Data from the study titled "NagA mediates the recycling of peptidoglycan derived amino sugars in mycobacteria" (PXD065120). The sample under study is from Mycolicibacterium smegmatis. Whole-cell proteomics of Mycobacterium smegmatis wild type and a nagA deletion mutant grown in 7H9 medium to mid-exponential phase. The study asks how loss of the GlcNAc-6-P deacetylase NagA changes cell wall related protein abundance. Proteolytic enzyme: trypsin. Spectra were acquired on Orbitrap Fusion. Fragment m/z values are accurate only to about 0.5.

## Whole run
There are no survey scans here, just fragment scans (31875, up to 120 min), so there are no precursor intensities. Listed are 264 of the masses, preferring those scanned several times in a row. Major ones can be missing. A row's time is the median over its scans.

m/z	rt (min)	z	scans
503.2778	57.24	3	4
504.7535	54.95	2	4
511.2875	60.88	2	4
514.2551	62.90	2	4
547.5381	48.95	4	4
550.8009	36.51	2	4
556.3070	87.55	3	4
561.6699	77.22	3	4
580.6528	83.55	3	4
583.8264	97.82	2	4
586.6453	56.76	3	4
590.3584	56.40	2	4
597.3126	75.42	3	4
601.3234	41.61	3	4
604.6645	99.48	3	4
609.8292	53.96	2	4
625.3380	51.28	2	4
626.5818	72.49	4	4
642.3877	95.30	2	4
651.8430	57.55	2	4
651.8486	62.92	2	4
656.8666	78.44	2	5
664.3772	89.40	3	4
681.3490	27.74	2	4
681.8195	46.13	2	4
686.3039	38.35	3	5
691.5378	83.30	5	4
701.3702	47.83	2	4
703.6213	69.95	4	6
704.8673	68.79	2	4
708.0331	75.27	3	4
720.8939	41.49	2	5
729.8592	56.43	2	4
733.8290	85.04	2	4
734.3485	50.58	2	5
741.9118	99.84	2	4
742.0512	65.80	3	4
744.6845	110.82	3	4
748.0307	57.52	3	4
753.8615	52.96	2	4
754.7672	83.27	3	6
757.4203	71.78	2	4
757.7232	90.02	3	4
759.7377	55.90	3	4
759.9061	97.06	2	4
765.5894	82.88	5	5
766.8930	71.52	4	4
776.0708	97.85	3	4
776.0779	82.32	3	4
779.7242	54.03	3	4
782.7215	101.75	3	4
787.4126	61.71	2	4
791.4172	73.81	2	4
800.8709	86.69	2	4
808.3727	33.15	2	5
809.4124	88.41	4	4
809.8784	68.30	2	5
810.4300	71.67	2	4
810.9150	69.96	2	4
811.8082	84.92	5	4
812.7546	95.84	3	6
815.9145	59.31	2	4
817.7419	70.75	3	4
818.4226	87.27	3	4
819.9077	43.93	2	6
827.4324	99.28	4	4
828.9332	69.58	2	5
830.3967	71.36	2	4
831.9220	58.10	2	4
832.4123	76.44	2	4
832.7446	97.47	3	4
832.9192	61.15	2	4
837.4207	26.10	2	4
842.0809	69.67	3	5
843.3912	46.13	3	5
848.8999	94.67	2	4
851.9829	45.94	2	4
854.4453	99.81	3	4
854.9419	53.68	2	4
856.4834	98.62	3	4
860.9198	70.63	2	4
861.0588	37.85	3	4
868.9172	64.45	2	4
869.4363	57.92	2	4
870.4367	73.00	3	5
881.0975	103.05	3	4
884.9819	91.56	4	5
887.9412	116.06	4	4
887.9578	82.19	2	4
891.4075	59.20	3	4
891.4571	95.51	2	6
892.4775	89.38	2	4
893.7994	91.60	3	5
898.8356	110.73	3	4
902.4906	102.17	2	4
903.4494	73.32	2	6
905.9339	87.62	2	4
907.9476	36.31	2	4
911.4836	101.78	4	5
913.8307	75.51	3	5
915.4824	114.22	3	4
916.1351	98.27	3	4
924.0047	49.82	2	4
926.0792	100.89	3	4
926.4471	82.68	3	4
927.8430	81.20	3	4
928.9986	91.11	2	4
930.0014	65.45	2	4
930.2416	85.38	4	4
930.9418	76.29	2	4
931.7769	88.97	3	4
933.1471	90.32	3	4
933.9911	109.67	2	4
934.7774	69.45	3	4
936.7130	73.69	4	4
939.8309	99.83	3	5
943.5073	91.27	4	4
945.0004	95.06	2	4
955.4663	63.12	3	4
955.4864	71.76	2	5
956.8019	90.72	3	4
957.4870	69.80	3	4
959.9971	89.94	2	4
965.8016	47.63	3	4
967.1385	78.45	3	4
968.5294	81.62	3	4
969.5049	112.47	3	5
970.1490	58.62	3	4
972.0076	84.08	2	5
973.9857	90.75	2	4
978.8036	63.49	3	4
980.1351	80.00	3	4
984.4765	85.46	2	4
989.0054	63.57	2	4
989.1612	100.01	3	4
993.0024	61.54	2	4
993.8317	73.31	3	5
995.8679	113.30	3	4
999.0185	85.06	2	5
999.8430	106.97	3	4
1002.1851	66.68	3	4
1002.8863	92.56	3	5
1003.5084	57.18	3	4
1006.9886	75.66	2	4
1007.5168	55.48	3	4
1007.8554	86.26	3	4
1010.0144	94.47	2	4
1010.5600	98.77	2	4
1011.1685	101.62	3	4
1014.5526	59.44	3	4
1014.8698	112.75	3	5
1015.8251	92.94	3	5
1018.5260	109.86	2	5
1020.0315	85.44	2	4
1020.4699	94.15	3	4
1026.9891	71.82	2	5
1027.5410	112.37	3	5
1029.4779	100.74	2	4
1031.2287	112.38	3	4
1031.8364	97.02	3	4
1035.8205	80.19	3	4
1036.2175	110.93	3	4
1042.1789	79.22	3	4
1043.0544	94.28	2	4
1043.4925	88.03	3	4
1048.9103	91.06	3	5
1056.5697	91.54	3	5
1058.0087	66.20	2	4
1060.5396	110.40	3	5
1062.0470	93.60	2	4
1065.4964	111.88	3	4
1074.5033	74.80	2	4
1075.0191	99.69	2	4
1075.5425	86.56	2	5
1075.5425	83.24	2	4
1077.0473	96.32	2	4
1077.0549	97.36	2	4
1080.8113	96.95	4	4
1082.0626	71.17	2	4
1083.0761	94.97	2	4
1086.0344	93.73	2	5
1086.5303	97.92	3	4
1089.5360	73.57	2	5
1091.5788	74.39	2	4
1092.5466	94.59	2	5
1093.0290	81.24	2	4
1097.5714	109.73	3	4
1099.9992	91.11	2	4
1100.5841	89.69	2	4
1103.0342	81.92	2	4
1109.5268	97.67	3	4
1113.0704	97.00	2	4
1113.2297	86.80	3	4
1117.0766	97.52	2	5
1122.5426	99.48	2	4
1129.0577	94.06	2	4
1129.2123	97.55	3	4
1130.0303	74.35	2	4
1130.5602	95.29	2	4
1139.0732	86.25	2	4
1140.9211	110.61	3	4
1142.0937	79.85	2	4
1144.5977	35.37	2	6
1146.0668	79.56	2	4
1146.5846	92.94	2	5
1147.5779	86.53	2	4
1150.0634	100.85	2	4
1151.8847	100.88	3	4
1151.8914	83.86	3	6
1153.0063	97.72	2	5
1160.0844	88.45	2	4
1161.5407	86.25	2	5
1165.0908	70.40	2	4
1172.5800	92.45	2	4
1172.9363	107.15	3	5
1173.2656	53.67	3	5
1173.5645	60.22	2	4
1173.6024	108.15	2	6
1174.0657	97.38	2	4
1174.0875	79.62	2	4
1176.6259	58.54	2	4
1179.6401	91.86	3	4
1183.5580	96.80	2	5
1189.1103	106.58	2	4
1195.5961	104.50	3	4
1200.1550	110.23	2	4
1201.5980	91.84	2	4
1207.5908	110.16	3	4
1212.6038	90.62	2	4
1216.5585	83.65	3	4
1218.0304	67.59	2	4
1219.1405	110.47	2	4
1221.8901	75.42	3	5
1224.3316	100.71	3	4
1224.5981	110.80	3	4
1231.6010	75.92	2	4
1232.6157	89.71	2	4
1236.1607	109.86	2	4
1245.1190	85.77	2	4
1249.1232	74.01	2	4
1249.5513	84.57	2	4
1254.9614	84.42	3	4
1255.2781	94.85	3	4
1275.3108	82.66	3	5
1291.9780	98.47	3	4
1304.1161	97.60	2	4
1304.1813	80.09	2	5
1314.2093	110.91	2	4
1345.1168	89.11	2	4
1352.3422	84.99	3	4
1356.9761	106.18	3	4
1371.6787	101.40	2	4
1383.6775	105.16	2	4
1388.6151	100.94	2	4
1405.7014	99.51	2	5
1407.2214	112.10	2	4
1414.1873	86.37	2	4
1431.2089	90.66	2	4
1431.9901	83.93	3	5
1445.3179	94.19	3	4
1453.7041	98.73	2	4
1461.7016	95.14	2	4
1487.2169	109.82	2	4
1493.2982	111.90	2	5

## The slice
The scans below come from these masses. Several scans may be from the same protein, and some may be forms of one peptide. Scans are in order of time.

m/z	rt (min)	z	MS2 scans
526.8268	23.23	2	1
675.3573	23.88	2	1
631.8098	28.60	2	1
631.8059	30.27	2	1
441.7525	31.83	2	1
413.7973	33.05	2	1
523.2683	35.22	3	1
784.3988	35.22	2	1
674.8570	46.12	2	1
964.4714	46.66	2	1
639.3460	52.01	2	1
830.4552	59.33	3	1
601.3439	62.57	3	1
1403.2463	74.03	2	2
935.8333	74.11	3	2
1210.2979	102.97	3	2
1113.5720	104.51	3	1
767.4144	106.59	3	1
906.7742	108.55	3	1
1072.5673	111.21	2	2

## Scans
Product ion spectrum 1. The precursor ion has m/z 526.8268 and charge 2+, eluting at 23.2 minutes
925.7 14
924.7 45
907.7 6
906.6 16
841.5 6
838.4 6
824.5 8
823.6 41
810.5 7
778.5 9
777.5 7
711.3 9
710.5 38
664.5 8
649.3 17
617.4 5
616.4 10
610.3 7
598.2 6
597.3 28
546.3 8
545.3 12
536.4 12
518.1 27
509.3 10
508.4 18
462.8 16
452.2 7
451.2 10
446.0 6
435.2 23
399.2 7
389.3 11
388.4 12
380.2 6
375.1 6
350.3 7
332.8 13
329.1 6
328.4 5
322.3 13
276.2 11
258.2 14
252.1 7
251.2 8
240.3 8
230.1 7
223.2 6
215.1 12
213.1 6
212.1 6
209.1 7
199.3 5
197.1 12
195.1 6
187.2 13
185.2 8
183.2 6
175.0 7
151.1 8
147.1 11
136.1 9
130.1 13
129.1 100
Peak assignments: y1 +K (147.1), y2 +E (276.2), y3 +L (389.3), y5 +AH (597.3), y6 +I (710.5), y7 +I (823.6), y8 +T (924.7), y8^2+ (462.8), b2 +KT (230.1), b6 (664.5), b6^2+ (332.8), b7 +L (777.5), b8 +E (906.6), y1-H2O (129.1), y2-H2O (258.2), b2-H2O (212.1), b2-NH3 (213.1), parent-H2O^2+ (518.1), y5 isotope (598.2), y6 isotope (711.3), y7 isotope (824.5), y8 isotope (925.7)
Best candidate: KTIIAHLEK - firm, 99%

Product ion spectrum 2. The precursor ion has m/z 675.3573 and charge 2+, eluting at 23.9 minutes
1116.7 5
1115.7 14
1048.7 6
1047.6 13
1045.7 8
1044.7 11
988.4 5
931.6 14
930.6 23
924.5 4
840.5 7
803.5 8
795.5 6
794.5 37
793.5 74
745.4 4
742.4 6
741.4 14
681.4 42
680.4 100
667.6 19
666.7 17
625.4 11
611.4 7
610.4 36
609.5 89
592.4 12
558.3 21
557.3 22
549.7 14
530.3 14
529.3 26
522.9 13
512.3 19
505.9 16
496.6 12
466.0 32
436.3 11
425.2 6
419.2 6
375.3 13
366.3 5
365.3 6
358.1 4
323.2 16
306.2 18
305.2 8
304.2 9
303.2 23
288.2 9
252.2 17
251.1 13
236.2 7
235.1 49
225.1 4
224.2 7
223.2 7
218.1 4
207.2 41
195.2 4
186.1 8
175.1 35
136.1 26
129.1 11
Peak assignments: y1 +R (175.1), y3 +SI (375.3), y4 +H (512.3), y5 +P (609.5), y6 +A (680.4), y7 +L (793.5), y8 +H (930.6), y8^2+ (466.0), y9 +N (1044.7), y10 +A (1115.7), b2 +AY (235.1), b3 +A (306.2), b5 +NH (557.3), b7 +LA (741.4), y5-NH3 (592.4), b2-NH3 (218.1), a2 (207.2), a5 (529.3), b3-H2O or y2 (288.2), y9^2+ or b10-H2O^2+ (522.9), parent-H2O^2+ (666.7), Imm-Y (136.1), y5 isotope (610.4), y6 isotope (681.4), b7 isotope (742.4), y7 isotope (794.5), y8 isotope (931.6), y9 isotope (1045.7), y10 isotope (1116.7)
Best candidate: AYANHLAPHSIR - firm, 99%

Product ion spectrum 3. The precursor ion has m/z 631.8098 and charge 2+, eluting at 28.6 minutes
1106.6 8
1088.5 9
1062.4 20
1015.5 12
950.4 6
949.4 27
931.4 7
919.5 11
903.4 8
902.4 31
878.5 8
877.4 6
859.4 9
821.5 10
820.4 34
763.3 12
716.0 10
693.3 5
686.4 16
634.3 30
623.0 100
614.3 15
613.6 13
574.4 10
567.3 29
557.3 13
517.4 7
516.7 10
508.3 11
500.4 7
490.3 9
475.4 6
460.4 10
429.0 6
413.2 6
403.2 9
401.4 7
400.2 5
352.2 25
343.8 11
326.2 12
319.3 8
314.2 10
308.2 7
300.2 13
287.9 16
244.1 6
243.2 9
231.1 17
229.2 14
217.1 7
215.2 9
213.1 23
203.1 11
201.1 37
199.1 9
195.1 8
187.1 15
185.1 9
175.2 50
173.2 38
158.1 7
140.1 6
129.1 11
Peak assignments: y1 +R (175.2), y3 +WR (517.4), y4 +G (574.4), y5^2+ +E (352.2), y7 +SE (919.5), y7^2+ (460.4), y9^2+ +TI (567.3), b2 +ET (231.1), b9 (1088.5), y1-NH3 (158.1), y2-NH3 (314.2), y3-NH3 (500.4), y4-NH3 (557.3), y5-NH3 (686.4), y7-NH3 (902.4), y8-NH3 (1015.5), b2-H2O (213.1), b3-H2O (326.2), b4-H2O (413.2), a2 (203.1), a4 (403.2), parent-H2O^2+ (623.0), y7-NH3 isotope (903.4)
Best candidate: ETISEEGWRR - firm, 99%

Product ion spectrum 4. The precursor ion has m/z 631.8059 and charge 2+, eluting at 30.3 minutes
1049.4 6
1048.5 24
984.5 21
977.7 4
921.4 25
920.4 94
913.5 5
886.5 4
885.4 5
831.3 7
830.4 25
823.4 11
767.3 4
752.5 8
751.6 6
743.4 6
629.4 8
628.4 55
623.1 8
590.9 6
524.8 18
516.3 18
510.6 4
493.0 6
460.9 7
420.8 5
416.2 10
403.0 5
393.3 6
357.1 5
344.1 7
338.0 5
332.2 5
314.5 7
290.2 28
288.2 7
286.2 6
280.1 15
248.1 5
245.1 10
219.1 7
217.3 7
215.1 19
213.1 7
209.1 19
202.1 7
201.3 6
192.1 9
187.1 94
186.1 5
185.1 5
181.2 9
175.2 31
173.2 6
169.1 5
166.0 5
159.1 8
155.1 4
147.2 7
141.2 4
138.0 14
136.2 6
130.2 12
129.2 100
Peak assignments: y1 +R (175.2), y2 +L (288.2), y3 +Q (416.2), y5 +PD (628.4), y6 +D (743.4), y7 +S (830.4), y9 +AM[Oxidation] (1048.5), y9^2+ (524.8), b2 +TI (215.1), b3 +A (286.2), a2 (187.1), parent-H2O^2+ (623.1), y5 isotope (629.4), y7 isotope (831.3), y9 isotope (1049.4)
Best candidate: TIAM[Oxidation]SDPDQLR - firm, 99%

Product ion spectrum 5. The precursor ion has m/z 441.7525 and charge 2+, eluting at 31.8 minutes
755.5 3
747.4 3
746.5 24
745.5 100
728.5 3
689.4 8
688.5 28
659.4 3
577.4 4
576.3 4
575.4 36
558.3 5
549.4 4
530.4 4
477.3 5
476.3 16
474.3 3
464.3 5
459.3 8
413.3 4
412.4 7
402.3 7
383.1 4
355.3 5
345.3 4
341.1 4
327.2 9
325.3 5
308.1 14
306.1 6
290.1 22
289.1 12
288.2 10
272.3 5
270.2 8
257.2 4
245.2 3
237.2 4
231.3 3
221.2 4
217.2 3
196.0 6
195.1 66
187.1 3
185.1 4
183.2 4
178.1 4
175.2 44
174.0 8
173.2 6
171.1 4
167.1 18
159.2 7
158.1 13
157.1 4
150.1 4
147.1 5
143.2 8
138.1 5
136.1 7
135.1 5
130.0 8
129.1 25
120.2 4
Peak assignments: y1 +R (175.2), y2 +M (306.1), y4 +GL (476.3), y5 +V (575.4), y6 +I (688.5), y7 +G (745.5), b2 +HG (195.1), b3 +I (308.1), b5 +VG (464.3), b6 +L (577.4), y1-H2O (157.1), y1-NH3 (158.1), y4-NH3 (459.3), y5-NH3 (558.3), y7-NH3 (728.5), b3-H2O (290.1), a2 (167.1), a6 (549.4), y2-H2O or y5^2+ (288.2), y2-NH3 or b6^2+ (289.1), y4 isotope (477.3), y5 isotope (576.3), y6 isotope (689.4), y7 isotope (746.5)
Best candidate: HGIVGLMR - firm, 99%

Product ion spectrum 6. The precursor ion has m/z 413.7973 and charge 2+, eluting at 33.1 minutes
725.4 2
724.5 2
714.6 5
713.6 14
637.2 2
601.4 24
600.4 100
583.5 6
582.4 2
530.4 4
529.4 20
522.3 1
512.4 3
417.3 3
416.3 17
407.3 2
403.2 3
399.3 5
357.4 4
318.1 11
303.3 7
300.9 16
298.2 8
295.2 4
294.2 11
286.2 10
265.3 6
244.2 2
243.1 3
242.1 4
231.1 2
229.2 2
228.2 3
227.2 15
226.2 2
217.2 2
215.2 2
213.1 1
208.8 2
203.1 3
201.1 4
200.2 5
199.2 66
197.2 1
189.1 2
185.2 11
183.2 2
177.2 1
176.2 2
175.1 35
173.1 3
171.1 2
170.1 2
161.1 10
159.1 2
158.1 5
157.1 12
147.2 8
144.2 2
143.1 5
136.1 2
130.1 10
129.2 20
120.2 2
Peak assignments: y1 +R (175.1), y2 +K (303.3), y3 +I (416.3), y4 +L (529.4), y4^2+ (265.3), y5 +A (600.4), y5^2+ (300.9), y6 +I (713.6), b2 +LI (227.2), b3 +A (298.2), y1-H2O (157.1), y2-NH3 (286.2), y3-NH3 (399.3), y4-NH3 (512.4), y5-NH3 (583.5), a2 (199.2), y3 isotope (417.3), y4 isotope (530.4), y5 isotope (601.4), y6 isotope (714.6)
Best candidate: LIALIKR - good, 95%

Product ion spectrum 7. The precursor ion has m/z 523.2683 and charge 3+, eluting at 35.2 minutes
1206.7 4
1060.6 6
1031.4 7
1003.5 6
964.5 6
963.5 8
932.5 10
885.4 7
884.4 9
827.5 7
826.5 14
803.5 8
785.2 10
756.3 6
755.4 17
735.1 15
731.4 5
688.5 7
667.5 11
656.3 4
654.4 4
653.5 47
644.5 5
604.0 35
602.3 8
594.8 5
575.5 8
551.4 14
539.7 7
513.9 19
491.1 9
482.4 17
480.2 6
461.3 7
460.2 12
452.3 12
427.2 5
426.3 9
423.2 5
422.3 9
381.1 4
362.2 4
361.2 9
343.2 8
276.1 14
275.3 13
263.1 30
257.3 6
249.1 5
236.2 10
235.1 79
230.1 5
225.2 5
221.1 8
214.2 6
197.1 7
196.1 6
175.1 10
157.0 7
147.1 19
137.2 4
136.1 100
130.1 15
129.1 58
Peak assignments: y1 +K (147.1), y2 +K (275.3), y3 +F (422.3), y4 +E (551.4), y6 +GF (755.4), y7 +A (826.5), y8 +H (963.5), y8^2+ (482.4), y9^2+ +D (539.7), y10^2+ +A (575.5), y11 +G (1206.7), y11^2+ (604.0), y12^2+ +V (653.5), y13^2+ +Y (735.1), b2 +VY (263.1), y1-H2O (129.1), y2-H2O (257.3), y9-H2O (1060.6), y11-H2O^2+ (594.8), y12-H2O^2+ (644.5), a2 (235.1), y4^2+ or y7^3+ (276.1), Imm-Y (136.1), y6 isotope (756.3), y7 isotope (827.5), y8 isotope (964.5)
Best candidate: VYVGADHAGFEFKK - firm, 99%

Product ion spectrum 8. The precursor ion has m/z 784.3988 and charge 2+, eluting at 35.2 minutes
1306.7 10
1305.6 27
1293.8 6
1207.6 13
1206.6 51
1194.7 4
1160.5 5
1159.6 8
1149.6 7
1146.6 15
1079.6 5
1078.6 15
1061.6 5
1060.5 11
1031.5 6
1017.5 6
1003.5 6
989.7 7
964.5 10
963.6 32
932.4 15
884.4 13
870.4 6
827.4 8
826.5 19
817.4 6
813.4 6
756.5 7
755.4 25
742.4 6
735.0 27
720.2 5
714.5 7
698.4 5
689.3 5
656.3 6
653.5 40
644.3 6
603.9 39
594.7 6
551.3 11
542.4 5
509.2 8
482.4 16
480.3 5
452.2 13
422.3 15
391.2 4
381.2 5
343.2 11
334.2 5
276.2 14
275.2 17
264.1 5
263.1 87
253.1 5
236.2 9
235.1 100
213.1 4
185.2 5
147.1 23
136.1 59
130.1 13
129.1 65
Same neutral mass as scan 7, at another charge and at about the same time. Recurring here: that scan's y6, y7, y8, y8^2+, y11, y11^2+, y12^2+ and y13^2+.
Peak assignments: y1 +K (147.1), y2 +K (275.2), y3 +F (422.3), y4 +E (551.3), y5 +F (698.4), y6 +G (755.4), y7 +A (826.5), y8 +H (963.6), y8^2+ (482.4), y9 +D (1078.6), y10 +A (1149.6), y11 +G (1206.6), y11^2+ (603.9), y12 +V (1305.6), y12^2+ (653.5), y13^2+ +Y (735.0), b2 +VY (263.1), b7 (742.4), b8 +A (813.4), b9 +G (870.4), b10 +F (1017.5), b11 +E (1146.6), y1-H2O (129.1), y9-H2O (1060.5), y12-H2O^2+ (644.3), a2 (235.1), a3 (334.2), a4 (391.2), a7 (714.5), Imm-Y (136.1), y6 isotope (756.5), y7 isotope (827.4), y8 isotope (964.5), y9 isotope (1079.6), y11 isotope (1207.6), y12 isotope (1306.7)
Best candidate: VYVGADHAGFEFKK - firm, 99%

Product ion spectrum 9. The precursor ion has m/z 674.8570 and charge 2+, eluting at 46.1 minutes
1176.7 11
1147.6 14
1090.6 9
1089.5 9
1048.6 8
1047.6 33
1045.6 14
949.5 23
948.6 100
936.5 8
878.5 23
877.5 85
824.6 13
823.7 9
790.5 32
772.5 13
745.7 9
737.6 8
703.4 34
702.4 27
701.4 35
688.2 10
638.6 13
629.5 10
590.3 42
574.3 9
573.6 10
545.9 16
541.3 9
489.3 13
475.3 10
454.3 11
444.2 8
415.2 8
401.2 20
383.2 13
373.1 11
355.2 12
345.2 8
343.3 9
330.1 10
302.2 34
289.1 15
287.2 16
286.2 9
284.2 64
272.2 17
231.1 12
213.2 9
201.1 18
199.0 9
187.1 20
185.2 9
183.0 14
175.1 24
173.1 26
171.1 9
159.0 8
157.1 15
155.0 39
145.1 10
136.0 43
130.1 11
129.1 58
Peak assignments: y1 +R (175.1), y3 +GG (289.1), y5 +SL (489.3), y6 +T (590.3), y7 +I (703.4), y8 +S (790.5), y9 +S (877.5), y10 +A (948.6), y11 +V (1047.6), y12 +E (1176.7), b2 +AT (173.1), b3 +E (302.2), b4 +V (401.2), y1-H2O (157.1), y3-NH3 (272.2), y8-H2O (772.5), b2-H2O (155.0), b3-H2O (284.2), b4-H2O (383.2), b5-H2O (454.3), b6-H2O (541.3), a2 (145.1), a4 (373.1), a5 (444.2), y9 isotope (878.5), y10 isotope (949.5), y11 isotope (1048.6)
Best candidate: ATEVASSITSLGGR - firm, 99%

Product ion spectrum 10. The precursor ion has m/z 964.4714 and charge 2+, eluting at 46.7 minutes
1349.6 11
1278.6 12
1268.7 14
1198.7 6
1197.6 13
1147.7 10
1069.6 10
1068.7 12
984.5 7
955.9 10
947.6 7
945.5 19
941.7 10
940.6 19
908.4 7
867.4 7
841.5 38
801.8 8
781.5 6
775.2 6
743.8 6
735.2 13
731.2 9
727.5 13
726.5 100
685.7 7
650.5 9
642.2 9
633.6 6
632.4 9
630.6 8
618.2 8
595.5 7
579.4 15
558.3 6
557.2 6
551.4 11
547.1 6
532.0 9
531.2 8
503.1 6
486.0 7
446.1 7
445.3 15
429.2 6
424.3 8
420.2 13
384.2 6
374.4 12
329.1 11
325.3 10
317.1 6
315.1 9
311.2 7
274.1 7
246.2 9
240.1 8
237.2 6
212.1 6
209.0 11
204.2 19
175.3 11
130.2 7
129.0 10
Peak assignments: y1 +R (175.3), y2 +A (246.2), y3 +Q (374.4), y4 +A (445.3), y5 +L (558.3), y7 +PA (726.5), y8 +D (841.5), y9 +V (940.6), y10 +Q (1068.7), y11 +E (1197.6), y12 +A (1268.7), b6 (531.2), b3-H2O (240.1), b5-H2O (384.2), b7-H2O (642.2), a4 (317.1), a7 (632.4), parent-H2O^2+ (955.9), y7 isotope (727.5), y9 isotope (941.7), y11 isotope (1198.7)
Best candidate: LSGSGEEAEQVDPALAQAR - firm, 99%

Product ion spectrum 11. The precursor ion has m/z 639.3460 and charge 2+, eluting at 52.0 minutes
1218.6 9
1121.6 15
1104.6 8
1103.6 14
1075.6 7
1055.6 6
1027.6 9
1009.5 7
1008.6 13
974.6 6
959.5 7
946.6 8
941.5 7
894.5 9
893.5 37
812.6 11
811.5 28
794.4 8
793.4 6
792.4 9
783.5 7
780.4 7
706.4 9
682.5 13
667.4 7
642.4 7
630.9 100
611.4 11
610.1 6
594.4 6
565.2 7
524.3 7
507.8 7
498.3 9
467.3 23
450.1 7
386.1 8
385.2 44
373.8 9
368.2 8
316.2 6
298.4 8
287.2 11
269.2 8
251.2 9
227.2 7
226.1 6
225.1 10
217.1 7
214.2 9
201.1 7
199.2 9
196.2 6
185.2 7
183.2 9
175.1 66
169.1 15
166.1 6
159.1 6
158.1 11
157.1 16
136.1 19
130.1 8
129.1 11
Peak assignments: y1 +R (175.1), y3 +YE (467.3), y5 +AE (667.4), y6 +L (780.4), y7 +I (893.5), y8 +D (1008.6), y9 +I (1121.6), b3 +RID (385.2), b4 +I (498.3), b5 +L (611.4), b6 +A (682.5), b7 +E (811.5), b8 +Y (974.6), b9 +E (1103.6), y1-H2O (157.1), y2-NH3 (287.2), y3-NH3 (450.1), b3-NH3 (368.2), b5-NH3 (594.4), b7-NH3 (794.4), a1 (129.1), a7 (783.5), a8 (946.6), a9 (1075.6), Imm-Y (136.1), b3 isotope (386.1), b7 isotope (812.6), y7 isotope (894.5), y8 isotope (1009.5)
Best candidate: RIDILAEYER - firm, 99%

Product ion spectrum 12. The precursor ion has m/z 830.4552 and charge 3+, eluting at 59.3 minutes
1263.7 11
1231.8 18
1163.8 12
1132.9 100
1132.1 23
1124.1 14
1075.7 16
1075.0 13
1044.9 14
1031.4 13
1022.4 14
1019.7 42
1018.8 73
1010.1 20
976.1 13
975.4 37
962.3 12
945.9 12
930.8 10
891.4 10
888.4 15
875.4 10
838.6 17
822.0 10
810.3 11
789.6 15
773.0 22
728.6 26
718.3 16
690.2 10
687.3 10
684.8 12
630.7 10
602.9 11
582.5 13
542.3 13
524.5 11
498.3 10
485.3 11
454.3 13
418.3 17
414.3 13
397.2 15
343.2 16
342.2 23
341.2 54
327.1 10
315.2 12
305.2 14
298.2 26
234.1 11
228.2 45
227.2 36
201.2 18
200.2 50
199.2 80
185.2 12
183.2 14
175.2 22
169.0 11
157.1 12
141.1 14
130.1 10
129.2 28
Peak assignments: y2 +SK (234.1), y3 +A (305.2), y4 +I (418.3), y6 +HY (718.3), y10^2+ (582.5), y15^2+ (838.6), y16^2+ +V (888.4), y18^2+ +SS (975.4), y19^2+ +S (1018.8), y20^2+ +I (1075.0), y21^2+ +N (1132.1), b2 +II (227.2), b3 +N (341.2), b4 +I (454.3), y1-H2O (129.2), a2 (199.2)
Best candidate: IINISSSVVVTGRPNYAHYIASK - firm, 99%

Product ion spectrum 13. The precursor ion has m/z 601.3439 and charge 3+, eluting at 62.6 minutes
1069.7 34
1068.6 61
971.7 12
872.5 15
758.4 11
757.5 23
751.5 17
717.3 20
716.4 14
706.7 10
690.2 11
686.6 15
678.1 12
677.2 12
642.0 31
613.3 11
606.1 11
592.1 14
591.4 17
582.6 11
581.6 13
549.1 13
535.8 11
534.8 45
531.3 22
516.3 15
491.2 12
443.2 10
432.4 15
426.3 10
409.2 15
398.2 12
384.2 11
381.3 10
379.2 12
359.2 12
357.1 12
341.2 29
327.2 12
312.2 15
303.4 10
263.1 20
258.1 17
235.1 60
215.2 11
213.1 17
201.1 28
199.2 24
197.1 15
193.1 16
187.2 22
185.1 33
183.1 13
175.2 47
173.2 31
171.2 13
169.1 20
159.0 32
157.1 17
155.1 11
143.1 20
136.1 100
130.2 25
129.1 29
Peak assignments: y1 +R (175.2), y2 +K (303.4), y4 +VN (516.3), y6 +GI (686.6), y7 +A (757.5), y8 +D (872.5), y9 +V (971.7), y10 +P (1068.6), y10^2+ (534.8), y10^3+ (357.1), y11^2+ +L (591.4), y12^2+ +T (642.0), b2 +YV (263.1), y1-H2O (157.1), b7-H2O (716.4), a2 (235.1), Imm-Y (136.1), y7 isotope (758.4), y10 isotope (1069.7)
Best candidate: YVTGVTLPVDAGIVNKR - firm, 99%

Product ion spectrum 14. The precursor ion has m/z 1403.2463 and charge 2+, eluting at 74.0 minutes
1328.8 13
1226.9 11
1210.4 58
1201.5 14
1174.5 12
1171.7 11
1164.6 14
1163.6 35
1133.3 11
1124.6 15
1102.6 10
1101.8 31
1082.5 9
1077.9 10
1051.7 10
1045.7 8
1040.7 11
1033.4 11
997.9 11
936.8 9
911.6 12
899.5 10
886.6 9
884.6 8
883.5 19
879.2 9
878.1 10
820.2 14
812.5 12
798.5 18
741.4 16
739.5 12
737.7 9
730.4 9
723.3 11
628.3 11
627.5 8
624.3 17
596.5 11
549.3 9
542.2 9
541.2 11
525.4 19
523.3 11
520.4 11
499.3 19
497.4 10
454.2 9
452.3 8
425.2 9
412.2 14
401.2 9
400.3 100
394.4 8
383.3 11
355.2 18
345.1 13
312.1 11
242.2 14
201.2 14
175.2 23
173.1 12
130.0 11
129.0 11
Peak assignments: y1 +R (175.2), y4 +PGA (400.3), y5 +V (499.3), y6 +K (627.5), y8 +AN (812.5), y9 +A (883.5), y24^2+ (1133.3), y26^2+ +PG (1210.4), b2 +TV (201.2), b6 (541.2), b7 +S (628.3), b9 +LG (798.5), b10 +I (911.6), y4-NH3 (383.3), b6-H2O (523.3), b8-H2O (723.3), b13-NH3 (1163.6), a2 (173.1), b8 or y7 (741.4), y4 isotope (401.2), y9 isotope (884.6), b13-NH3 isotope (1164.6)
Best candidate: TVADPGSLGIVLGGSGNGEQIAANKVPGAR - good, 90%

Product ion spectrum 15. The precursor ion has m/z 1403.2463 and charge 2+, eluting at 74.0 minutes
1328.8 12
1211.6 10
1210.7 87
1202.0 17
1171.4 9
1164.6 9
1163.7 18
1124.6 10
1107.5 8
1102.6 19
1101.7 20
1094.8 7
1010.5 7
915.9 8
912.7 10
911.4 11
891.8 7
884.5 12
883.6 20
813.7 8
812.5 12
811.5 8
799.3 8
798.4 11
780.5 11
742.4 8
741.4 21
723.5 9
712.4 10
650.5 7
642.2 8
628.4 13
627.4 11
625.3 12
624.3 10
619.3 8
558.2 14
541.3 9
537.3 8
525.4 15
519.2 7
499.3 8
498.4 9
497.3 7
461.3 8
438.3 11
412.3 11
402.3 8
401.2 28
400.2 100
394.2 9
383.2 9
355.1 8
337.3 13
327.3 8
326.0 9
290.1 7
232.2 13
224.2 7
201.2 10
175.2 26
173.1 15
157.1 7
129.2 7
Same precursor as scan 14 and at about the same time. Recurring here: that scan's b9, b10, y1, y4, y5, y6, y8 and y9.
Peak assignments: y1 +R (175.2), y4 +PGA (400.2), y5 +V (499.3), y6 +K (627.4), y8 +AN (812.5), y9 +A (883.6), y11 +QI (1124.6), b2 +TV (201.2), b6 (541.3), b7 +S (628.4), b9 +LG (798.4), b10 +I (911.4), b11 +V (1010.5), y1-H2O (157.1), y4-NH3 (383.2), b9-H2O (780.5), a2 (173.1), y7-H2O or b8-H2O (723.5), b8 or y7 (741.4), y4 isotope (401.2), y9 isotope (884.5)
Best candidate: TVADPGSLGIVLGGSGNGEQIAANKVPGAR - firm, 99%

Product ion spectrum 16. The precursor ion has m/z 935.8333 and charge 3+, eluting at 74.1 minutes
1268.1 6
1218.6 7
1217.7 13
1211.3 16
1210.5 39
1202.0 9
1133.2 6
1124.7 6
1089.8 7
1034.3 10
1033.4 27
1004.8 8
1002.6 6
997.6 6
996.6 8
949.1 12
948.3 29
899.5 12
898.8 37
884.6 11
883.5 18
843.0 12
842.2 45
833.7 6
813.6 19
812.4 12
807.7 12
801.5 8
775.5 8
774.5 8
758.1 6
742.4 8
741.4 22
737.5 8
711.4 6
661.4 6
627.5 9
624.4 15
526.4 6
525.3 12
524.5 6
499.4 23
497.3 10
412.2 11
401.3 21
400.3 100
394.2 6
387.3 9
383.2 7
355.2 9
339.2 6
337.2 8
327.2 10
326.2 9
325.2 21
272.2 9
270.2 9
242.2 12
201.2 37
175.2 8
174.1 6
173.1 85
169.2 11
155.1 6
Same neutral mass as scan 14, at another charge and at about the same time. Shared peaks include scan 14's b2, y1, y4, y5, y8, y9, y24^2+ and y26^2+.
Peak assignments: y1 +R (175.2), y4 +PGA (400.3), y5 +V (499.4), y8 +ANK (812.4), y9 +A (883.5), y10 +I (996.6), y11 +Q (1124.7), y17^2+ (813.6), y18^2+ +G (842.2), y19^2+ +L (898.8), y20^2+ +V (948.3), y21^2+ +I (1004.8), y23^2+ +LG (1089.8), y24^2+ +S (1133.2), y26^2+ +PG (1210.5), b2 +TV (201.2), b3 +A (272.2), b4 +D (387.3), y4-NH3 (383.2), a2 (173.1), y6 or y12^2+ (627.5), y7 or b8 (741.4), y22^2+ or b23^2+ (1033.4), y4 isotope (401.3), y9 isotope (884.6)
Best candidate: TVADPGSLGIVLGGSGNGEQIAANKVPGAR - firm, 99%

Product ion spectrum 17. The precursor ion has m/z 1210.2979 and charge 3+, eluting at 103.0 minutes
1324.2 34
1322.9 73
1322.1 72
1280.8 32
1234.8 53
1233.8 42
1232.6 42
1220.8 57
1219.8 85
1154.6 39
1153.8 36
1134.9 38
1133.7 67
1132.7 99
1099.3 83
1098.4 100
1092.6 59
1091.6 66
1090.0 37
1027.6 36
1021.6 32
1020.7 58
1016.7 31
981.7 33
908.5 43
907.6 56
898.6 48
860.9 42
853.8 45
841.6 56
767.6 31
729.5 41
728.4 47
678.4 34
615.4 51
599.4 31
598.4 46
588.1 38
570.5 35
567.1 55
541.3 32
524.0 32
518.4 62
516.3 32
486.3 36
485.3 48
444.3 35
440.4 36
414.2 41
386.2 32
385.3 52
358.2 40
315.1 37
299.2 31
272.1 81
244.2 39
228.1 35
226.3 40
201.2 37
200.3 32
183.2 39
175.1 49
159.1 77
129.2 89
Peak assignments: y1 +R (175.1), y2 +P (272.1), y3 +I (385.3), y5 +TE (615.4), y6 +I (728.4), y7 +I (841.6), y8 +G (898.6), y10 +PH (1132.7), y11 +S (1219.8), y22^2+ (1154.6), b2 +GA (129.2), b3 +V (228.1), b4 +W (414.2), b5 +A (485.3), b6 +L (598.4), b9 +THA (907.6), b10 +L (1020.7), b11 +A (1091.6), a3 (200.3), Imm-W (159.1), b10 isotope (1021.6), y10 isotope (1133.7), y11 isotope (1220.8)
Best candidate: GAVWALTHALATEMGTDGITVNTVSPHGIITEIPR - firm, 99%

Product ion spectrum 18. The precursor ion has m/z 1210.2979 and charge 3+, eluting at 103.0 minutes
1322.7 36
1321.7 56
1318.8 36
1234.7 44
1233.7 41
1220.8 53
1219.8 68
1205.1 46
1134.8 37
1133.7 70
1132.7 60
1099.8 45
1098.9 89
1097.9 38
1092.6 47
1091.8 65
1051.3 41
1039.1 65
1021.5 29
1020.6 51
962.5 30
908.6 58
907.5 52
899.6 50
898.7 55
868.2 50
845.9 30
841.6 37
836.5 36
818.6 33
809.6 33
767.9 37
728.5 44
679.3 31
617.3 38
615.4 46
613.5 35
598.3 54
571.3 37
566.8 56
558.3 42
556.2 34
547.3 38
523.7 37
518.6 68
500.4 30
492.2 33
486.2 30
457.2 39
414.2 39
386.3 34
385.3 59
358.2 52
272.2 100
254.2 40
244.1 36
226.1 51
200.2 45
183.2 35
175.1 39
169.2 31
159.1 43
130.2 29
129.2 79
The same precursor as scan 17 and at about the same time. Recurring here: that scan's y2, y3, y5, y6, y7, y8, y10 and y11.
Peak assignments: y1 +R (175.1), y2 +P (272.2), y3 +I (385.3), y5 +TE (615.4), y6 +I (728.5), y7 +I (841.6), y8 +G (898.7), y10 +PH (1132.7), y11 +S (1219.8), y12 +V (1318.8), b2 +GA (129.2), b4 +VW (414.2), b6 +AL (598.3), b8 +TH (836.5), b9 +A (907.5), b10 +L (1020.6), b13 +ATE (1321.7), y2-H2O (254.2), a3 (200.2), Imm-W (159.1), b10 isotope (1021.5), y11 isotope (1220.8), b13 isotope (1322.7)
Best candidate: GAVWALTHALATEMGTDGITVNTVSPHGIITEIPR - firm, 98%

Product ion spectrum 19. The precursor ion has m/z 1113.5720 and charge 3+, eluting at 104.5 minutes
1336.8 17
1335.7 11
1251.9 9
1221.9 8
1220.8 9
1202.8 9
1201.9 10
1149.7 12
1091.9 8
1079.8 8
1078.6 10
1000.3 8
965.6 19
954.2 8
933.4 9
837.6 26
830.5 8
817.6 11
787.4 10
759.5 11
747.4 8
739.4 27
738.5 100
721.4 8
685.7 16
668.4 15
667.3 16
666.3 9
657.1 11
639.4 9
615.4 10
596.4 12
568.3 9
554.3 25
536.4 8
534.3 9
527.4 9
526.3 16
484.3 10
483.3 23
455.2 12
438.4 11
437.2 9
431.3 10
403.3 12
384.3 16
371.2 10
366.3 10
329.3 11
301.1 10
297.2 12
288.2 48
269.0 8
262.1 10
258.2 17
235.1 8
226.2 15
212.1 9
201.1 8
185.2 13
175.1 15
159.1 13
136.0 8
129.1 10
Peak assignments: y1 +R (175.1), y2 +I (288.2), y3 +D (403.3), y6 +PHT (738.5), y7 +V (837.6), y8 +Q (965.6), y8^2+ (483.3), y9 +L (1078.6), y10 +A (1149.7), y11 +A (1220.8), y12 +D (1335.7), y26^2+ (1336.8), b3 +APG (226.2), b4 +A (297.2), b5 +S (384.3), b6 +A (455.2), b7 +V (554.3), b8 +I (667.3), b9 +Y (830.5), b27^2+ (1251.9), y6-NH3 (721.4), b5-H2O (366.3), b6-H2O (437.2), b7-H2O (536.4), a8 (639.4), Imm-Y (136.0), y6 isotope (739.4), y11 isotope (1221.9)
Best candidate: APGASAVIYGGVDATGVVFDGVDAALQVPHTDIR - firm, 99%

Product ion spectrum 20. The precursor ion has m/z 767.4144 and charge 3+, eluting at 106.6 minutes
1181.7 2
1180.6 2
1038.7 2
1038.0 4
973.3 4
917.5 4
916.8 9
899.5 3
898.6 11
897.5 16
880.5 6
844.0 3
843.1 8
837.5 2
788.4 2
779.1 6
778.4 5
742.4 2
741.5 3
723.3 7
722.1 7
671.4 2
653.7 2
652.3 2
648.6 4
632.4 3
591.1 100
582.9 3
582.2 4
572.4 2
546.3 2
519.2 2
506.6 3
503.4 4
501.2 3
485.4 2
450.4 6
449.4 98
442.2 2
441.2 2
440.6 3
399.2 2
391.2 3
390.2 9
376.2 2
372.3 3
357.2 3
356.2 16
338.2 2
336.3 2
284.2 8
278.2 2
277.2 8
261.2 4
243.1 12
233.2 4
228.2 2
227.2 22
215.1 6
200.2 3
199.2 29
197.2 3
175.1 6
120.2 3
Peak assignments: y1 +R (175.1), y5 (572.4), y6 +V (671.4), y6^2+ (336.3), y8 +PE (897.5), y8^2+ (449.4), y11 +PAD (1180.6), y11^2+ (591.1), y12^2+ +D (648.6), y13^2+ +F (722.1), y14^2+ +L (778.4), y15^2+ +E (843.1), y16^2+ +F (916.8), b2 +LI (227.2), b3 +E (356.2), y8-NH3 (880.5), a2 (199.2), Imm-F (120.2), b3 isotope (357.2), y8 isotope (898.6), y11 isotope (1181.7)
Best candidate: LIELFELFDPADPEVIAGRR - firm, 99%

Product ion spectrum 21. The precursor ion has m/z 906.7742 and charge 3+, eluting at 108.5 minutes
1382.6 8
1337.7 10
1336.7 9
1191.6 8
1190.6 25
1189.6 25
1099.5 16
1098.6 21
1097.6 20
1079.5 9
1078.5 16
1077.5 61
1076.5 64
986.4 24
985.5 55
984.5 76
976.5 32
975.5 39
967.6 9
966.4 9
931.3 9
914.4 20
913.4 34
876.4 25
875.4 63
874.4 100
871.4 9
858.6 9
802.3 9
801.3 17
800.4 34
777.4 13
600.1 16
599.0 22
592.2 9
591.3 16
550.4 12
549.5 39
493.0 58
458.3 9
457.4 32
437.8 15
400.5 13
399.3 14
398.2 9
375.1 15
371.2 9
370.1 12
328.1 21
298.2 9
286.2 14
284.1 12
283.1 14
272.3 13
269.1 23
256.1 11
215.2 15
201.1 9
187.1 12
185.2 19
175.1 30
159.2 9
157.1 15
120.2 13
Peak assignments: y1 +R (175.1), y3 +AE (375.1), y5 +SE (591.3), y6 +W (777.4), y7 +P (874.4), y7^2+ (437.8), y8 +T (975.5), y9 +T (1076.5), y10 +L (1189.6), y11 +F (1336.7), b2 +MH (269.1), b3 +T (370.1), b7 (800.4), b8 +L (913.4), b8^2+ (457.4), b9 +A (984.5), b9^2+ (493.0), b10 +I (1097.6), b10^2+ (549.5), b11^2+ +V (599.0), b13 +DA (1382.6), y1-H2O (157.1), y2-H2O (286.2), b9-H2O (966.4), Imm-F (120.2), Imm-W (159.2), b7 isotope (801.3), y7 isotope (875.4), b8 isotope (914.4), b9 isotope (985.5)
Best candidate: MHTTEEALAIVDAFLTTPWSEAER - firm, 99%

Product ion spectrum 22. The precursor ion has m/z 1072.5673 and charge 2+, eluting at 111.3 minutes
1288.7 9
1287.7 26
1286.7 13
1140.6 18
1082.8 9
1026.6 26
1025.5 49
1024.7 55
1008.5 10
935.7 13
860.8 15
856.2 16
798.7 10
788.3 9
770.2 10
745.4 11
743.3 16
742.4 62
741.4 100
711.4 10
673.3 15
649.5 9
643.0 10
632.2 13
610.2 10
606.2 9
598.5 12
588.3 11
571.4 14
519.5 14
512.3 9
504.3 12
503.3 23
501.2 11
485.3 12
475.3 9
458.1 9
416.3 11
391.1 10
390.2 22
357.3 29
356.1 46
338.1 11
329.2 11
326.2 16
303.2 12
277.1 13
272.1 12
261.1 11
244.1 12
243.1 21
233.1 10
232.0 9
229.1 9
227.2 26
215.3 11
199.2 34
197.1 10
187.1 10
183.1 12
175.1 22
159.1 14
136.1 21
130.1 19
Relative to scan 20, this peptide measures about 156.10 Da lighter. Shared peaks include scan 20's b2, b3 and y1. Moved by the same mass: scan 20's y5 to 416.3 (y4 here), y8 to 741.4 (y7 here), y11 to 1024.7 (y10 here).
Peak assignments: y1 +R (175.1), y2 +G (232.0), y3 +A (303.2), y4 +I (416.3), y7 +PEV (741.4), y8 +D (856.2), y10 +PA (1024.7), y12 +FD (1286.7), b2 +LI (227.2), b3 +E (356.1), b6 +LFE (745.4), b3-H2O (338.1), b5-H2O (598.5), a2 (199.2), a5 (588.3), y7 isotope (742.4)
Best candidate: LIELFELFDPADPEVIAGR - firm, 98%

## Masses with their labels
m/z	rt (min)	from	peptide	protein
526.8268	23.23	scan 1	KTIIAHLEK	Ribose-5-phosphate isomerase B (I7FQK1)
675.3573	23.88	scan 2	AYANHLAPHSIR	Short-chain dehydrogenase/reductase SDR (I7FC25)
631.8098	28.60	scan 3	ETISEEGWRR	Short-chain dehydrogenase/reductase SDR (I7G8P9)
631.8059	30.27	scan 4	TIAM[Oxidation]SDPDQLR	purT
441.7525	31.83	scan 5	HGIVGLMR	Short-chain dehydrogenase/reductase SDR (I7FC25)
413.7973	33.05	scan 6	LIALIKR	Thioredoxin (I7GED5)
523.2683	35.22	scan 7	VYVGADHAGFEFKK	Ribose-5-phosphate isomerase B (I7FQK1)
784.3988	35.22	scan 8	VYVGADHAGFEFKK	Ribose-5-phosphate isomerase B (I7FQK1)
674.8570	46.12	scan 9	ATEVASSITSLGGR	Short-chain dehydrogenase/reductase SDR (I7G8P9)
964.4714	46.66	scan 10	LSGSGEEAEQVDPALAQAR	Thioredoxin (I7GED5)
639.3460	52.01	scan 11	RIDILAEYER	Ribose-5-phosphate isomerase B (I7FQK1)
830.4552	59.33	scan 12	IINISSSVVVTGRPNYAHYIASK	Short-chain dehydrogenase/reductase SDR (I7G8P9)
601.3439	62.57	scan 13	YVTGVTLPVDAGIVNKR	Short-chain dehydrogenase/reductase SDR (I7FC25)
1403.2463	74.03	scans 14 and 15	TVADPGSLGIVLGGSGNGEQIAANKVPGAR	Ribose-5-phosphate isomerase B (I7FQK1)
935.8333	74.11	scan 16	TVADPGSLGIVLGGSGNGEQIAANKVPGAR	Ribose-5-phosphate isomerase B (I7FQK1)
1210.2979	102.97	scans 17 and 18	GAVWALTHALATEMGTDGITVNTVSPHGIITEIPR	Short-chain dehydrogenase/reductase SDR (I7G8P9)
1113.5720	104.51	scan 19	APGASAVIYGGVDATGVVFDGVDAALQVPHTDIR	purT
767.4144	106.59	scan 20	LIELFELFDPADPEVIAGRR	Thioredoxin (I7GED5)
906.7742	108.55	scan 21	MHTTEEALAIVDAFLTTPWSEAER	Ribose-5-phosphate isomerase B (I7FQK1)
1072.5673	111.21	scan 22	LIELFELFDPADPEVIAGR	Thioredoxin (I7GED5)

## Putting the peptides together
- Scans 1, 7, 8, 11, 14, 15, 16 and 21: 5 peptides of Ribose-5-phosphate isomerase B (MSMEI_4566, I7FQK1). These scans cover residues 3-24, 54-83, 111-134 and 138-147 of its 159 residues.
- Scans 2, 5 and 13: 3 peptides of Short-chain dehydrogenase/reductase SDR (MSMEI_2622, I7FC25). These scans cover residues 176-195 and 259-275 of its 275 residues.
- Scans 3, 9, 12, 17 and 18: 4 peptides of Short-chain dehydrogenase/reductase SDR (MSMEI_2476, I7G8P9). These scans cover residues 42-55 and 139-206 of its 251 residues.
- Scans 4 and 19: 2 peptides of Formate-dependent phosphoribosylglycinamide formyltransferase (purT, A0R2Y2). These scans cover residues 58-68 and 325-358 of its 400 residues.
- Scans 6, 10, 20 and 22: 4 peptides of Thioredoxin (MSMEI_4791, I7GED5). These scans cover residues 151-169, 251-257 and 270-289 of its 296 residues.